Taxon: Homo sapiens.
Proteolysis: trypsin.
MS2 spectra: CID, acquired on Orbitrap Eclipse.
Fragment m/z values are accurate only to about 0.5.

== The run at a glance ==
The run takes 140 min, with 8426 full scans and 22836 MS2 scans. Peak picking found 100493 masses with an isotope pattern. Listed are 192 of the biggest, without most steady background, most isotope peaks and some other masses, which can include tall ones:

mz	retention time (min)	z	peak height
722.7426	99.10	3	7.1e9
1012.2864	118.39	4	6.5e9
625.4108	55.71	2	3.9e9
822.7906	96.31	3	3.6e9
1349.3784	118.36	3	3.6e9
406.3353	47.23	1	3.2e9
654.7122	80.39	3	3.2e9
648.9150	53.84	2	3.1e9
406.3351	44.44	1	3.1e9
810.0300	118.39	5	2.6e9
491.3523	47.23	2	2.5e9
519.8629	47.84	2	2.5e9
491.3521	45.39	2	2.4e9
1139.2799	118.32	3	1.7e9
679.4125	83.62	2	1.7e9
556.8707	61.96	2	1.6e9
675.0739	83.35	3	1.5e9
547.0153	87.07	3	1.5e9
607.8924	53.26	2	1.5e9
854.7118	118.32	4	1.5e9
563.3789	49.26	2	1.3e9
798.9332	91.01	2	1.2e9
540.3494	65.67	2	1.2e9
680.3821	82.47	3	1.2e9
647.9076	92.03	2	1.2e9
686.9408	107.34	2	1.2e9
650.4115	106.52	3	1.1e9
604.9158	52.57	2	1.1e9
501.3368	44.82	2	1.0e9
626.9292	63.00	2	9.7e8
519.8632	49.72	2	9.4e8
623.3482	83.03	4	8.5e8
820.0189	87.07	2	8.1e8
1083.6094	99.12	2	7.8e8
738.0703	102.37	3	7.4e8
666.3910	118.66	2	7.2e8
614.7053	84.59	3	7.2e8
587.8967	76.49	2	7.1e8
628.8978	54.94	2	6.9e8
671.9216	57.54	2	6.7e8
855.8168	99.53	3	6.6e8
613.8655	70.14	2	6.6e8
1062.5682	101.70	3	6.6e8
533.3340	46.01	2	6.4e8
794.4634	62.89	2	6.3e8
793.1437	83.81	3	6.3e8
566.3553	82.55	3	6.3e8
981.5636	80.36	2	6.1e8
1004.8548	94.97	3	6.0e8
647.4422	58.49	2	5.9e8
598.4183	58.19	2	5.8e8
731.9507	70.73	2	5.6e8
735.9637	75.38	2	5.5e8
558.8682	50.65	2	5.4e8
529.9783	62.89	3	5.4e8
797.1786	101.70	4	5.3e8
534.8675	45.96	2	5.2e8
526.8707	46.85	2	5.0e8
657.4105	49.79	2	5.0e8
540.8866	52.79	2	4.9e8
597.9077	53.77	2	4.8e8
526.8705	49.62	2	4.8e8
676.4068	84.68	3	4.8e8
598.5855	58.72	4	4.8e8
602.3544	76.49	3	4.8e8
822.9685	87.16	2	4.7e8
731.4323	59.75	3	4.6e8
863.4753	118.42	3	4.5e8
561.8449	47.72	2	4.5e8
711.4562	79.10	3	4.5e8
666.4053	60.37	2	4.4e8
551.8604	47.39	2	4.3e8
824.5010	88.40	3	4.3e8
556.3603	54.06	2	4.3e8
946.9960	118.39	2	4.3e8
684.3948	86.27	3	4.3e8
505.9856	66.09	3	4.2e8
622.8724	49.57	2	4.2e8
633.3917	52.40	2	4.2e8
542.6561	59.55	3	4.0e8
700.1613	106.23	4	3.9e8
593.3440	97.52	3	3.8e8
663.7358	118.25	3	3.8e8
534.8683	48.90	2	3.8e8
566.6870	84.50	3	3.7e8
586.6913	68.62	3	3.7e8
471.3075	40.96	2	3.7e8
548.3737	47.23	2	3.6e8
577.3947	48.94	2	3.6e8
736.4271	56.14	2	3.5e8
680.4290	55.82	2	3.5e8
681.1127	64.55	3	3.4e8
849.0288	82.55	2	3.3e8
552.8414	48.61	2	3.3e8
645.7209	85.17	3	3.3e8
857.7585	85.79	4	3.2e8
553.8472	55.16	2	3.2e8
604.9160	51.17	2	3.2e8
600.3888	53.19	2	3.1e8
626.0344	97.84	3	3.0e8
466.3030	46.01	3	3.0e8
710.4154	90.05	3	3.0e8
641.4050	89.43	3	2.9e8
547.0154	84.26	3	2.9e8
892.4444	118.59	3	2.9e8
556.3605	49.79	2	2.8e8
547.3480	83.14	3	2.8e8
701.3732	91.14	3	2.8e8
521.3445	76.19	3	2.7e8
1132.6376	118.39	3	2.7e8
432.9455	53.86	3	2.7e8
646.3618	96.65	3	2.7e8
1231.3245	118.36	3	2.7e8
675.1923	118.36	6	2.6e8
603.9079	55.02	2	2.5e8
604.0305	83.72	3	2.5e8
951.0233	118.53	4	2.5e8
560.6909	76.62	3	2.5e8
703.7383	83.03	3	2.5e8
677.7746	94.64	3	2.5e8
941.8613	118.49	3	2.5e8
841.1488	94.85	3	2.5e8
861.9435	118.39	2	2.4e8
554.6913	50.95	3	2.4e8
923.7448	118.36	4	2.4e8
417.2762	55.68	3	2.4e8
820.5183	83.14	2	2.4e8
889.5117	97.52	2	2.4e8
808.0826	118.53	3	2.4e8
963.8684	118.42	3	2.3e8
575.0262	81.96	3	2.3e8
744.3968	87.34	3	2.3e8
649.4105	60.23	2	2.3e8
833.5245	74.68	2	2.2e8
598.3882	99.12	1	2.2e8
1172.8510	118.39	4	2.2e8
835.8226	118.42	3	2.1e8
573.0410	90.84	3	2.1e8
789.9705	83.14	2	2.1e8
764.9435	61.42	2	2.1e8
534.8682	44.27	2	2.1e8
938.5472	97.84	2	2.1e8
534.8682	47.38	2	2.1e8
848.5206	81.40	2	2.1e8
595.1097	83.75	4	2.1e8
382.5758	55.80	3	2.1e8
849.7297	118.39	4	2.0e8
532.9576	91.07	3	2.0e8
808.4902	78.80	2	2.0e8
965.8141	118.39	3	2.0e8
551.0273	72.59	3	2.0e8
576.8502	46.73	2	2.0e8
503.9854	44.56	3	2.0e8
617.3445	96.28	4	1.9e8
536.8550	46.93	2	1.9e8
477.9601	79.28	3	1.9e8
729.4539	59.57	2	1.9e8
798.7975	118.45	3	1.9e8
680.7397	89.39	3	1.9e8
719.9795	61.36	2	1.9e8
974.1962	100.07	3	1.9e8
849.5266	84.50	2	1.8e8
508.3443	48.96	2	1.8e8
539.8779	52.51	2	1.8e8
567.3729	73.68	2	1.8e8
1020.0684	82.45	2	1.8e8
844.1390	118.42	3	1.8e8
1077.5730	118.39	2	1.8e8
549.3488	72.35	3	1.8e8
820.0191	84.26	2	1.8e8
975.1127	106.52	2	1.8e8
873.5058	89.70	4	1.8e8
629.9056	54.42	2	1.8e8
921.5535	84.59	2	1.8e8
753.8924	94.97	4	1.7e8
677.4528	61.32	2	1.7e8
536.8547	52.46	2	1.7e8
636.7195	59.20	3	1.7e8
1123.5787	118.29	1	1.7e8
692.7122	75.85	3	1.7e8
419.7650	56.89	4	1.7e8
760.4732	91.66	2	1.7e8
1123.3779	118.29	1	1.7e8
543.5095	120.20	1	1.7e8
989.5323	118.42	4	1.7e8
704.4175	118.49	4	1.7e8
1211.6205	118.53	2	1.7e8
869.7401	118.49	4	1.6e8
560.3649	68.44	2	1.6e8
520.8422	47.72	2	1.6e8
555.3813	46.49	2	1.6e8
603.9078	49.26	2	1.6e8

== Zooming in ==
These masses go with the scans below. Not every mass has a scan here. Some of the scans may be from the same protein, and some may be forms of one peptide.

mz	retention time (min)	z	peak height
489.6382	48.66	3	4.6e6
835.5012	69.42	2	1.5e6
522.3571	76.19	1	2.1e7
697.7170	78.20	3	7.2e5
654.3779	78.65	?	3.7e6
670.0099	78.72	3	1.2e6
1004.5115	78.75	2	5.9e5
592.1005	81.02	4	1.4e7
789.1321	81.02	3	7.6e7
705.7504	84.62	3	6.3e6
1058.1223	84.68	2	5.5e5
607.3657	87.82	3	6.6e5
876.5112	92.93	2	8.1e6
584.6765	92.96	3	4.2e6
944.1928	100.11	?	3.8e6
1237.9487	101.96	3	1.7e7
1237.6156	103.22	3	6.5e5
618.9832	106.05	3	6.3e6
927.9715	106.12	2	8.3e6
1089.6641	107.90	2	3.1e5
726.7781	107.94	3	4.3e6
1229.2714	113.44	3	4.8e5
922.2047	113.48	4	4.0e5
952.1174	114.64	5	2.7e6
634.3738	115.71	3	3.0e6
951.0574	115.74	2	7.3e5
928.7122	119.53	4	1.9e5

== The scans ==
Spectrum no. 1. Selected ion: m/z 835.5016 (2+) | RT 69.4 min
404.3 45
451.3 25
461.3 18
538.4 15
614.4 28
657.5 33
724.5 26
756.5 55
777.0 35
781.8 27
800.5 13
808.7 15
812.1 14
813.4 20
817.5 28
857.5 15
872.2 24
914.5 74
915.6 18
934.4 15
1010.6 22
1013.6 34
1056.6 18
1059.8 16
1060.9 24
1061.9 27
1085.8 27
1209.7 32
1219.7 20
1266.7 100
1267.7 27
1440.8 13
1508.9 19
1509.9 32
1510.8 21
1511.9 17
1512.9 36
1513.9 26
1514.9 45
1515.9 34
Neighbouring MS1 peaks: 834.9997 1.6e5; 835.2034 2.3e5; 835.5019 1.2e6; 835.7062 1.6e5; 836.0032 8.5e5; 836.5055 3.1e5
Peak annotations: 451.3: y1, 614.4: y2, 800.5: y3, 857.5: y4, 914.5: y5, 1013.6: y6, 1209.7: y8, 1266.7: y9, 404.3: b1, 461.3: b2, 657.5: b4, 756.5: b5, 813.4: b6, 1056.6: b8, 1219.7: b9, 915.6: y5 iso1, 1267.7: y9 iso1
Best match: (tmtpro)-VGPVVGGWYK(tmtpro)
Probability correct: 0.99
Source protein: Mitochondrial inner membrane protein Mpv17 (MPV17, P39210)

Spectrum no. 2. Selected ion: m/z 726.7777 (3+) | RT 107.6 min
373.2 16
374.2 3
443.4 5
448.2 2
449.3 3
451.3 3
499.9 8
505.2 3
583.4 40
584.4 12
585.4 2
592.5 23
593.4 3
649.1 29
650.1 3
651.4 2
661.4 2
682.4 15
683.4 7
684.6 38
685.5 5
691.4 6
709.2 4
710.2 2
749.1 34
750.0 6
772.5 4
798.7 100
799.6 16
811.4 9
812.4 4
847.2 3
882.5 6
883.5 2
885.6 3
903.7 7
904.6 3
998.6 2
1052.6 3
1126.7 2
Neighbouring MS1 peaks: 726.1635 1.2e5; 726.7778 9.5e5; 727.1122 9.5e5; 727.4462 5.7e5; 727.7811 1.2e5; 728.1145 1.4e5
Peak annotations: 373.2: y3, 583.4: y5, 682.4: y6, 811.4: y7, 882.5: y8, 1052.6: y10, 772.5: b5, 885.6: b6, 998.6: b7, 1126.7: b8, 592.5: b9++, 649.1: b10++, 684.6: b11++, 749.1: b12++, 798.7: b13++, 847.2: b14++, 903.7: b15++, 374.2: y3 iso1, 683.4: y6 iso1, 812.4: y7 iso1, 883.5: y8 iso1
Best match: (tmtpro)-LSPAVLLQGLAEVPIPTR
Probability correct: 0.99
Source protein: Sodium-driven chloride bicarbonate exchanger (SLC4A10, Q6U841)

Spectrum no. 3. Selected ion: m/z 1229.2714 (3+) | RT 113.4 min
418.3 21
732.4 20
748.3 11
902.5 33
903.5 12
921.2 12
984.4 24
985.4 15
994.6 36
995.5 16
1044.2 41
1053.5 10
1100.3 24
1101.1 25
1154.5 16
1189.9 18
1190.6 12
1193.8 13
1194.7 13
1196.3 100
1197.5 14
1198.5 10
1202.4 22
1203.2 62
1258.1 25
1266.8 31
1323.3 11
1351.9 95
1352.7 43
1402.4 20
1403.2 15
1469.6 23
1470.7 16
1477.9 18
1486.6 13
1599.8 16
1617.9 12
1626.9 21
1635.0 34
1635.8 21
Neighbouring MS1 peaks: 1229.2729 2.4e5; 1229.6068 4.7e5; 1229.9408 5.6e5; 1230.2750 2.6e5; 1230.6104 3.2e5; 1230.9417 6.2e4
Peak annotations: 748.3: y6, 1053.5: y9, 921.2: y18++, 994.6: y19++, 1044.2: y20++, 1202.4: y23++, 1266.8: y24++, 1323.3: y25++, 1351.9: y26++, 1402.4: y27++, 1477.9: y28++, 1635.0: y31++, 418.3: b1, 732.4: b4, 984.4: b6, 1154.5: b8, 1486.6: b11, 1599.8: b12, 1258.1: y24-NH3++ or y24-H2O++, 985.4: b6 iso1
Best match: (tmtpro)-LADQC(triox)TGLQGFLVFHSFGGGTGSGFTSLLMER
Probability correct: 0.85
Source protein: Tubulin alpha-1B chain (TUBA1B, P68363) (or a close relative)

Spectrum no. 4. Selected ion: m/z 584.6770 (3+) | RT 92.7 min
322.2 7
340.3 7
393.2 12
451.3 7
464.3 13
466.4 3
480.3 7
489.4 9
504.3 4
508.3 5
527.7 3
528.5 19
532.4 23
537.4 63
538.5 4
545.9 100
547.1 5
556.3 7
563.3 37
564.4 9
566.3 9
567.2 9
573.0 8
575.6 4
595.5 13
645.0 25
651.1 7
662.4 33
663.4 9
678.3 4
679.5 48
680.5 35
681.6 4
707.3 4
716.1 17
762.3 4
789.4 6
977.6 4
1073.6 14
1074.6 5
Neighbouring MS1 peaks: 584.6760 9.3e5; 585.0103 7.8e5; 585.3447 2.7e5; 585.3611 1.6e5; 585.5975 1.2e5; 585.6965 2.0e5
Peak annotations: 322.2: y2, 393.2: y3, 464.3: y4, 563.3: y5, 662.4: y6, 1073.6: y10, 537.4: y10++, 532.4: b2, 679.5: b3, 977.6: b6, 545.9: b7++, 595.5: b8++, 645.0: b9++, 716.1: b11++, 789.4: b12++, 528.5: y10-H2O++, 564.4: y5 iso1, 663.4: y6 iso1, 1074.6: y10 iso1
Best match: (tmtpro)-NLFPSNLVVAAFR
Probability correct: 0.99
Source protein: Neutral amino acid transporter A (SLC1A4, P43007)

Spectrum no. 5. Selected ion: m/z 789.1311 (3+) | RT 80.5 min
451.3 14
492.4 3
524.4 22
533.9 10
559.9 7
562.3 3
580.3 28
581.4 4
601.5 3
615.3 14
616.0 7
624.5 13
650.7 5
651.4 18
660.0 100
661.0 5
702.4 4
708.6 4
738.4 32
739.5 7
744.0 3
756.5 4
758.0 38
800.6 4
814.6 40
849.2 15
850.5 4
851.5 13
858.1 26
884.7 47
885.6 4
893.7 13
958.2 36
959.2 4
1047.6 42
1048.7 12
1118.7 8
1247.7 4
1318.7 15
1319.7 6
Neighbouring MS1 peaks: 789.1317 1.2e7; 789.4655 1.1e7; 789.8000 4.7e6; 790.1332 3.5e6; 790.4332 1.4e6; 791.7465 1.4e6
Peak annotations: 451.3: y1, 580.3: y2, 651.4: y3, 738.4: y4, 851.5: y5, 1047.6: y7, 524.4: y7++, 1118.7: y8, 559.9: y8++, 702.4: b3, 492.4: b6++, 1247.7: b8, 624.5: b8++, 1318.7: b9, 660.0: b9++, 708.6: b10++, 758.0: b11++, 814.6: b12++, 858.1: b13++, 893.7: b14++, 958.2: b15++, 562.3: y2-H2O, 533.9: b7-H2O++, 615.3: b8-H2O++, 849.2: b13-H2O++, 884.7: b14-H2O++, 581.4: y2 iso1, 739.5: y4 iso1, 1048.7: y7 iso1, 1319.7: b9 iso1
Best match: (tmtpro)-IHFPLATYAPVISAEK(tmtpro)
Probability correct: 0.99
Source protein: Tubulin alpha-1B chain (TUBA1B, P68363) (or a close relative)

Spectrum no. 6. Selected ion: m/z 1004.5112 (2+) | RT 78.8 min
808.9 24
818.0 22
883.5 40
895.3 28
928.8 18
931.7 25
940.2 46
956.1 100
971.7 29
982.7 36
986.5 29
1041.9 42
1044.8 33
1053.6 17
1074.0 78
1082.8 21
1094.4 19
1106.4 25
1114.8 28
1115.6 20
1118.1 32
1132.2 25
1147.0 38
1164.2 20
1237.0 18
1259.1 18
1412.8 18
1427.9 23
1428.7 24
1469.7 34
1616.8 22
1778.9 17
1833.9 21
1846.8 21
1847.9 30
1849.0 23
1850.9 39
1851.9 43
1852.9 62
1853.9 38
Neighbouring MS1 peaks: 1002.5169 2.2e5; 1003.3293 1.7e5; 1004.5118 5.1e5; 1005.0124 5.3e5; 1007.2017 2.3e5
Peak annotations: 1053.6: y9, 1412.8: y14, 1469.7: y15, 1616.8: y16, 808.9: y16++, 1833.9: b16
Best match: (tmtpro)-SFGGGTGSGFTSLLMER
Probability correct: 0.90
Source protein: Tubulin alpha-1B chain (TUBA1B, P68363) (or a close relative)

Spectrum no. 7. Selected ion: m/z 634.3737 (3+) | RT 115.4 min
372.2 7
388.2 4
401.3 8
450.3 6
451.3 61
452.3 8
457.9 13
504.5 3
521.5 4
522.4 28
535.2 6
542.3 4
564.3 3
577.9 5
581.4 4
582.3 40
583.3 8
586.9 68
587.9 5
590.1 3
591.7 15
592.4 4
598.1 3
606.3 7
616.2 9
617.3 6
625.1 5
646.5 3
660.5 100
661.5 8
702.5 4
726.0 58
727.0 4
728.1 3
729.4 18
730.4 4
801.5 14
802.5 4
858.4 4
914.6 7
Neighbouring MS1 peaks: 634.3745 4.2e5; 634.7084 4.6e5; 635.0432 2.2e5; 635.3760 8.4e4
Peak annotations: 451.3: y1, 582.3: y2, 729.4: y3, 858.4: y4, 702.5: b4, 801.5: b5, 401.3: b5++, 914.6: b6, 457.9: b6++, 522.4: b7++, 586.9: b8++, 660.5: b9++, 726.0: b10++, 564.3: y2-H2O, 591.7: y7-H2O++ or y7-NH3++, 452.3: y1 iso1, 583.3: y2 iso1, 730.4: y3 iso1, 802.5: b5 iso1
Best match: (tmtpro)-NVIAVLEEFMK(tmtpro)
Probability correct: 0.99
Source protein: Protein Njmu-R1 (C17orf75, Q9HAS0)

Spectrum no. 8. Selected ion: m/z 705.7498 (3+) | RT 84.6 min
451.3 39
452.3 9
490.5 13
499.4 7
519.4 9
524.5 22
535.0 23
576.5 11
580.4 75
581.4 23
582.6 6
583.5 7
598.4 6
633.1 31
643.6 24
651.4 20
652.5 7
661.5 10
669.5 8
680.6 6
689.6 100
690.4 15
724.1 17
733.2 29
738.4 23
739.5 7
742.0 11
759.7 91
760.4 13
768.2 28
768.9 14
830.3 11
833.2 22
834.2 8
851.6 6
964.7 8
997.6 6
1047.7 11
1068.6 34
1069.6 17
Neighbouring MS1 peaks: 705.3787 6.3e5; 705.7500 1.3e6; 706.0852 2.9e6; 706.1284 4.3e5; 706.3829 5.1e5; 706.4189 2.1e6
Against scan 5, this peptide measures about 250.14 Da lighter. Recurring here: scan 5's y1, y2, y3, y4, y5, y7 and y7++. Shifted by that mass, divided by the ion's charge: scan 5's b8 to 997.6 (b6 here), b8++ to 499.4 (b6++ here), b9 to 1068.6 (b7 here), b9++ to 535.0 (b7++ here), b10++ to 583.5 (b8++ here).
Peak annotations: 451.3: y1, 580.4: y2, 651.4: y3, 738.4: y4, 851.6: y5, 1047.7: y7, 524.5: y7++, 997.6: b6, 499.4: b6++, 1068.6: b7, 535.0: b7++, 583.5: b8++, 633.1: b9++, 689.6: b10++, 733.2: b11++, 768.9: b12++, 833.2: b13++, 680.6: b10-H2O++, 724.1: b11-H2O++, 759.7: b12-H2O++, 581.4: y2 iso1, 652.5: y3 iso1, 739.5: y4 iso1, 1069.6: b7 iso1
Best match: (tmtpro)-FPLATYAPVISAEK(tmtpro)
Probability correct: 0.99
Source protein: Tubulin alpha-1B chain (TUBA1B, P68363) (or a close relative)

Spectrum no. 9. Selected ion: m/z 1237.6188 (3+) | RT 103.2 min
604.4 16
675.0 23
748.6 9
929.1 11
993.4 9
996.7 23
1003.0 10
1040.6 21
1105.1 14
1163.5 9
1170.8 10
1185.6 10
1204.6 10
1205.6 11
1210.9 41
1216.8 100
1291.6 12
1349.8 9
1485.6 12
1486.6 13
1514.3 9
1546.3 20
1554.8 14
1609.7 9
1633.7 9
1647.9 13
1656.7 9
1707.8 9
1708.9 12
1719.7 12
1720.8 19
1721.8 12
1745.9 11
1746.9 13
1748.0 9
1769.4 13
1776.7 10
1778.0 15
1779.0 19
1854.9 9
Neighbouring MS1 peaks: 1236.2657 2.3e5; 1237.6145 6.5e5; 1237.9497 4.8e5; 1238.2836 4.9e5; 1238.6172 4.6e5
Peak annotations: 1485.6: y15, 1719.7: y17, 929.1: y18++, 1210.9: y23++, 604.4: b3, 993.4: b6, 1163.5: b8, 1291.6: b9, 675.0: b10++, 1707.8: b13, 1854.9: b14, 996.7: b15++, 1170.8: b19++, 1486.6: y15 iso1
Best match: (tmtpro)-LADQC(cam)TGLQGFLVFHSFGGGTGSGFTSLLM(ox)ER
Probability correct: 0.90
Source protein: Tubulin alpha-1B chain (TUBA1B, P68363) (or a close relative)

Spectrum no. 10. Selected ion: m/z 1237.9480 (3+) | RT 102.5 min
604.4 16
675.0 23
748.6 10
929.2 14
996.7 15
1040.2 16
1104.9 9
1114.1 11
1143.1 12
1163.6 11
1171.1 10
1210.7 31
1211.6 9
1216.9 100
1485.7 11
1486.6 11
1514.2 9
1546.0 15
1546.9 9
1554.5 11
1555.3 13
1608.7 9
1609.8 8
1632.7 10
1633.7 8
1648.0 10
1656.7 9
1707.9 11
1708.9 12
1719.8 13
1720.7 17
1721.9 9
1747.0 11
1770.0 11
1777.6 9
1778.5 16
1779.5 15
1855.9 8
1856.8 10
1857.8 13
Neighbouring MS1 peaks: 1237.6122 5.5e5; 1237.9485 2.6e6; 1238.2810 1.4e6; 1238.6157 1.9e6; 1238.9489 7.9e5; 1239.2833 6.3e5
Peak annotations: 1485.7: y15, 1632.7: y16, 1719.8: y17, 929.2: y18++, 1210.7: y23++, 1554.5: y29++, 604.4: b3, 1163.6: b8, 675.0: b10++, 748.6: b11++, 1608.7: b12, 1707.9: b13, 996.7: b15++, 1040.2: b16++, 1114.1: b17++, 1486.6: y15 iso1, 1609.8: b12 iso1, 1633.7: y16 iso1, 1708.9: b13 iso1
Best match: (tmtpro)-LADQC(cam)TGLQGFLVFHSFGGGTGSGFTSLLM(ox)ER with an M+1 precursor
Probability correct: 0.75
Next best: (tmtpro)-LADQC(cam)TGLQ(deam)GFLVFHSFGGGTGSGFTSLLM(ox)ER - 0.10
Deamidation and a 13C precursor both add about 1 Da.
Source protein: Tubulin alpha-1B chain (TUBA1B, P68363) (or a close relative)

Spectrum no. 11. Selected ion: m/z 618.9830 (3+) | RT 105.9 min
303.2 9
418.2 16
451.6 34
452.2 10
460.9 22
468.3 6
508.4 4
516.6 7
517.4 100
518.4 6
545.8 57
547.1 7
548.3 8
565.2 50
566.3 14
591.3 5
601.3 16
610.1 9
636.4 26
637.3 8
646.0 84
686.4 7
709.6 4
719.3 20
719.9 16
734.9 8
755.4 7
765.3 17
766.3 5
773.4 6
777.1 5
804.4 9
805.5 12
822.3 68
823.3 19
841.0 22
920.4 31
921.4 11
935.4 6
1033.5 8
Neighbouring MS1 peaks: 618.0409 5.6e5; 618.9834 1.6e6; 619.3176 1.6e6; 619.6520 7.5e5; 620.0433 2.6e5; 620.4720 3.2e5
Peak annotations: 303.2: y3, 418.2: y4, 565.2: y5, 636.4: y6, 765.3: y7, 822.3: y8, 935.4: y9, 468.3: y9++, 686.4: b3, 773.4: b4, 920.4: b5, 460.9: b5++, 1033.5: b6, 517.4: b6++, 545.8: b7++, 646.0: b9++, 719.3: b10++, 777.1: b11++, 805.5: b12++, 841.0: b13++, 548.3: y5-NH3, 804.4: y8-H2O, 755.4: b4-H2O, 601.3: b8-H2O++, 566.3: y5 iso1, 637.3: y6 iso1, 766.3: y7 iso1, 823.3: y8 iso1, 921.4: b5 iso1
Best match: (tmtpro)-SFFSFLGEAFDGAR
Probability correct: 0.99
Source protein: Serum amyloid A-1 protein (SAA1, P0DJI8) (or a close relative)

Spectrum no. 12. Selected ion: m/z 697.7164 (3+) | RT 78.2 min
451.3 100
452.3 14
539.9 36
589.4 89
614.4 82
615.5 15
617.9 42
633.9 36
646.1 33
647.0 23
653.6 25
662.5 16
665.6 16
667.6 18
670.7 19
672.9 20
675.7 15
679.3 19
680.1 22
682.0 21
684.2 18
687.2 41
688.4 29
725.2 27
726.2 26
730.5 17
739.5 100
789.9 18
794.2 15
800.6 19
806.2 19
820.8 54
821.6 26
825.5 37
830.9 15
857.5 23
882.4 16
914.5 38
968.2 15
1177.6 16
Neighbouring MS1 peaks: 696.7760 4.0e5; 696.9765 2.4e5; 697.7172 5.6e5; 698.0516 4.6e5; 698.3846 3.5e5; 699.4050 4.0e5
Compared with scan 1, the neutral mass is about 421.14 Da heavier. Shared peaks include scan 1's y1, y2, y3, y4 and y5. Shifted by that mass: scan 1's b1 to 825.5 (b5 here), b2 to 882.4 (b6 here), b5 to 1177.6 (b9 here).
Peak annotations: 451.3: y1, 614.4: y2, 800.6: y3, 857.5: y4, 914.5: y5, 633.9: y9++, 825.5: b5, 882.4: b6, 539.9: b8++, 1177.6: b9, 589.4: b9++, 617.9: b10++, 646.1: b11++, 739.5: b12++, 820.8: b13++, 730.5: b12-H2O++, 452.3: y1 iso1, 615.5: y2 iso1
Best match: (tmtpro)-GC(cam)GFVGPVVGGWYK(tmtpro)
Probability correct: 0.99
Source protein: Mitochondrial inner membrane protein Mpv17 (MPV17, P39210)

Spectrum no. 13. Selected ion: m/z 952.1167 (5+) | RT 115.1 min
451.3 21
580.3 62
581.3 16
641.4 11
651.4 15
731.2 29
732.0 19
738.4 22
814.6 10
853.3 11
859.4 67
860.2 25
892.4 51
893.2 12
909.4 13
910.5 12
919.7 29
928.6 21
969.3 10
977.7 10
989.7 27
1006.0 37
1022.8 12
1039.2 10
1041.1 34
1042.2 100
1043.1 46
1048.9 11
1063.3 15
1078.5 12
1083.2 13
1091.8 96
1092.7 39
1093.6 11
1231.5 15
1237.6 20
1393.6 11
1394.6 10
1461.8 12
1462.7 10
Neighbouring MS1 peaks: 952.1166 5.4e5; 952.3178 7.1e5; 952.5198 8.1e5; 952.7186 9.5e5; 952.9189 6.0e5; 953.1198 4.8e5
Peak annotations: 451.3: y1, 580.3: y2, 651.4: y3, 738.4: y4, 641.4: y9++, 814.6: b12++, 1237.6: b30+++, 581.3: y2 iso1
Best match: (tmtpro)-FDGALN(deam)VDLTEFQTNLVPYPRIHFPLATYAPVISAEK(tmtpro)
Probability correct: 0.40
Next best: (tmtpro)-FDGALNVDLTEFQTN(deam)LVPYPRIHFPLATYAPVISAEK(tmtpro) - 0.30; (tmtpro)-FDGALNVDLTEFQ(deam)TNLVPYPRIHFPLATYAPVISAEK(tmtpro) - 0.05
The peaks do not settle the modification site.
Source protein: Tubulin alpha-1B chain (TUBA1B, P68363) (or a close relative), if the peptide is right

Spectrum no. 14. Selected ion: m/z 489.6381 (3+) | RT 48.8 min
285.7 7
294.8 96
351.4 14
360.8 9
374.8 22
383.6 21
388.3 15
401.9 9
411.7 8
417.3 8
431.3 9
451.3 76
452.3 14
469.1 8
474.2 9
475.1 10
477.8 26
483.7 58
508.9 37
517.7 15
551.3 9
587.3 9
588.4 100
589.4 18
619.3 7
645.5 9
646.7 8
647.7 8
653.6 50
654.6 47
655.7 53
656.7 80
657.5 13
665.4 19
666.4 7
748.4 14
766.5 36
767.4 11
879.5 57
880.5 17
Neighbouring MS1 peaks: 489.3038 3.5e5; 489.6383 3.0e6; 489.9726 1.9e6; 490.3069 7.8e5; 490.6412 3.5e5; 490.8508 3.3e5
Peak annotations: 451.3: y1, 588.4: y2, 294.8: y2++, 351.4: y3++, 401.9: y4++, 551.3: b2, 665.4: b3, 766.5: b4, 383.6: b4++, 879.5: b5, 748.4: b4-H2O, 374.8: b4-H2O++, 431.3: b5-H2O++, 483.7: precursor-H2O+++, 589.4: y2 iso1, 666.4: b3 iso1, 767.4: b4 iso1, 880.5: b5 iso1
Best match: (tmtpro)-FVNTLHK(tmtpro)
Probability correct: 0.99
Source protein: Solute carrier family 15 member 2 (SLC15A2, Q16348)

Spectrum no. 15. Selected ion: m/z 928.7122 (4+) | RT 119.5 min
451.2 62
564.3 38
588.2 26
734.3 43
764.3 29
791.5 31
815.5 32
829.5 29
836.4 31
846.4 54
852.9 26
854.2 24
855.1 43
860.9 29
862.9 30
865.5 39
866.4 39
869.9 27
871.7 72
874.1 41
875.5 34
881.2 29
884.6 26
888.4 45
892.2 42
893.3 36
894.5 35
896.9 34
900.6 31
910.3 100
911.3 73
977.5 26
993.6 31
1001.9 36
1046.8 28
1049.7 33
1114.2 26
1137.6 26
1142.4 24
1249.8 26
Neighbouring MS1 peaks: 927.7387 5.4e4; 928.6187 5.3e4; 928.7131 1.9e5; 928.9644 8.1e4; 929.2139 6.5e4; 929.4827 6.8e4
Peak annotations: 451.2: y3, 564.3: y4, 764.3: y6, 865.5: y7, 860.9: y17++, 993.6: b6, 1142.4: b18++, 1249.8: b21++, 875.5: b5-NH3
Best match: (tmtpro)-LADQC(cam)TGLQGFLVFHSFGGGTGSGFTSLLM(ox)ER with an M+1 precursor
Probability correct: 0.65
Next best: (tmtpro)-LADQC(cam)TGLQ(deam)GFLVFHSFGGGTGSGFTSLLM(ox)ER - 0.05
Deamidation and a 13C precursor both add about 1 Da.
Source protein: Tubulin alpha-1B chain (TUBA1B, P68363) (or a close relative), if the peptide is right

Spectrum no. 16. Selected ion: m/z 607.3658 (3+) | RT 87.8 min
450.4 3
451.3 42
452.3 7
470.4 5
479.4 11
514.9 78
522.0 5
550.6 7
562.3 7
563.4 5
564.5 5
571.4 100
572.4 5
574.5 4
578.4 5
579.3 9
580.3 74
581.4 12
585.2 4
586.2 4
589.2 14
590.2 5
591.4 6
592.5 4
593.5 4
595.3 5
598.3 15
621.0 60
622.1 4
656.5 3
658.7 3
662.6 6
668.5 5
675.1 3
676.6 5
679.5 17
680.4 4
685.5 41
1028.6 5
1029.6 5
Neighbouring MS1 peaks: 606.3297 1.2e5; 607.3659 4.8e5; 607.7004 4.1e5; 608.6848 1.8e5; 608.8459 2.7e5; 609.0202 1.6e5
Peak annotations: 451.3: y1, 580.3: y2, 679.5: y3, 479.4: b6++, 1028.6: b7, 514.9: b7++, 571.4: b8++, 621.0: b9++, 581.4: y2 iso1, 680.4: y3 iso1
Best match: (tmtpro)-FGFSTLALVEK(tmtpro)
Probability correct: 0.99
Source protein: Target of rapamycin complex 2 subunit MAPKAP1 (MAPKAP1, Q9BPZ7)

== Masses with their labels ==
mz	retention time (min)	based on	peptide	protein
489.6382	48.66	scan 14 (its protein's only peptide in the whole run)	(tmtpro)-FVNTLHK(tmtpro)	SLC15A2 (rests on one peptide)
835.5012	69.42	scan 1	(tmtpro)-VGPVVGGWYK(tmtpro)	MPV17
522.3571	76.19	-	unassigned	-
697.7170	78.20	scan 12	(tmtpro)-GC(cam)GFVGPVVGGWYK(tmtpro)	MPV17
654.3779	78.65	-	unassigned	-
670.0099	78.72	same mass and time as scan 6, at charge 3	(tmtpro)-SFGGGTGSGFTSLLMER	TUBA1B (or a close relative)
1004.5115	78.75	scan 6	(tmtpro)-SFGGGTGSGFTSLLMER	TUBA1B (or a close relative)
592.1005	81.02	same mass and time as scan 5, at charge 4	(tmtpro)-IHFPLATYAPVISAEK(tmtpro)	TUBA1B (or a close relative)
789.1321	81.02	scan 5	(tmtpro)-IHFPLATYAPVISAEK(tmtpro)	TUBA1B (or a close relative)
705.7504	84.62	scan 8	(tmtpro)-FPLATYAPVISAEK(tmtpro)	TUBA1B (or a close relative)
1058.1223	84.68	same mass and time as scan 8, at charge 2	(tmtpro)-FPLATYAPVISAEK(tmtpro)	TUBA1B (or a close relative)
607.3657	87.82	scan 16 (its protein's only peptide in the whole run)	(tmtpro)-FGFSTLALVEK(tmtpro)	MAPKAP1 (rests on one peptide)
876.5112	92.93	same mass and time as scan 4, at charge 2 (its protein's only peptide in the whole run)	(tmtpro)-NLFPSNLVVAAFR	SLC1A4 (rests on one peptide)
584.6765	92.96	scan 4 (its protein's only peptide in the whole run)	(tmtpro)-NLFPSNLVVAAFR	SLC1A4 (rests on one peptide)
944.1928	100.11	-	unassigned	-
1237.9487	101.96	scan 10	(tmtpro)-LADQC(cam)TGLQGFLVFHSFGGGTGSGFTSLLM(ox)ER with an M+1 precursor (uncertain)	TUBA1B (or a close relative)
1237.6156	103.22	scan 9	(tmtpro)-LADQC(cam)TGLQGFLVFHSFGGGTGSGFTSLLM(ox)ER	TUBA1B (or a close relative)
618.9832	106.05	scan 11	(tmtpro)-SFFSFLGEAFDGAR	SAA1 (or a close relative)
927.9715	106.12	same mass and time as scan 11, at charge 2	(tmtpro)-SFFSFLGEAFDGAR	SAA1 (or a close relative)
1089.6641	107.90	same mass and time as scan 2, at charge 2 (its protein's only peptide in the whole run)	(tmtpro)-LSPAVLLQGLAEVPIPTR	SLC4A10 (rests on one peptide)
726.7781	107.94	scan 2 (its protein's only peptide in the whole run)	(tmtpro)-LSPAVLLQGLAEVPIPTR	SLC4A10 (rests on one peptide)
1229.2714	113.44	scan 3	(tmtpro)-LADQC(triox)TGLQGFLVFHSFGGGTGSGFTSLLMER	TUBA1B (or a close relative)
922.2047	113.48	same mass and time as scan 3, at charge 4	(tmtpro)-LADQC(triox)TGLQGFLVFHSFGGGTGSGFTSLLMER	TUBA1B (or a close relative)
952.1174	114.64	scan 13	(tmtpro)-FDGALN(deam)VDLTEFQTNLVPYPRIHFPLATYAPVISAEK(tmtpro) (only a guess)	TUBA1B (or a close relative), if the peptide is right
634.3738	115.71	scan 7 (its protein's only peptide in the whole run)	(tmtpro)-NVIAVLEEFMK(tmtpro)	C17orf75 (rests on one peptide)
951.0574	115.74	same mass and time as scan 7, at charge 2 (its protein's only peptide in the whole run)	(tmtpro)-NVIAVLEEFMK(tmtpro)	C17orf75 (rests on one peptide)
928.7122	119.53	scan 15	(tmtpro)-LADQC(cam)TGLQGFLVFHSFGGGTGSGFTSLLM(ox)ER with an M+1 precursor (uncertain)	TUBA1B (or a close relative), if the peptide is right

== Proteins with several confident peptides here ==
- Scans 1 and 12: 2 peptides of Mitochondrial inner membrane protein Mpv17 (MPV17, P39210). These scans cover residues 58-71 of its 176 residues.
- Scans 3, 5, 6, 8, 9 and 10: 4 peptides of Tubulin alpha-1B chain (TUBA1B, P68363). These scans cover residues 125-156 and 265-280 of its 451 residues. Each could also come from a close relative. Scans 13 and 15 may belong here too.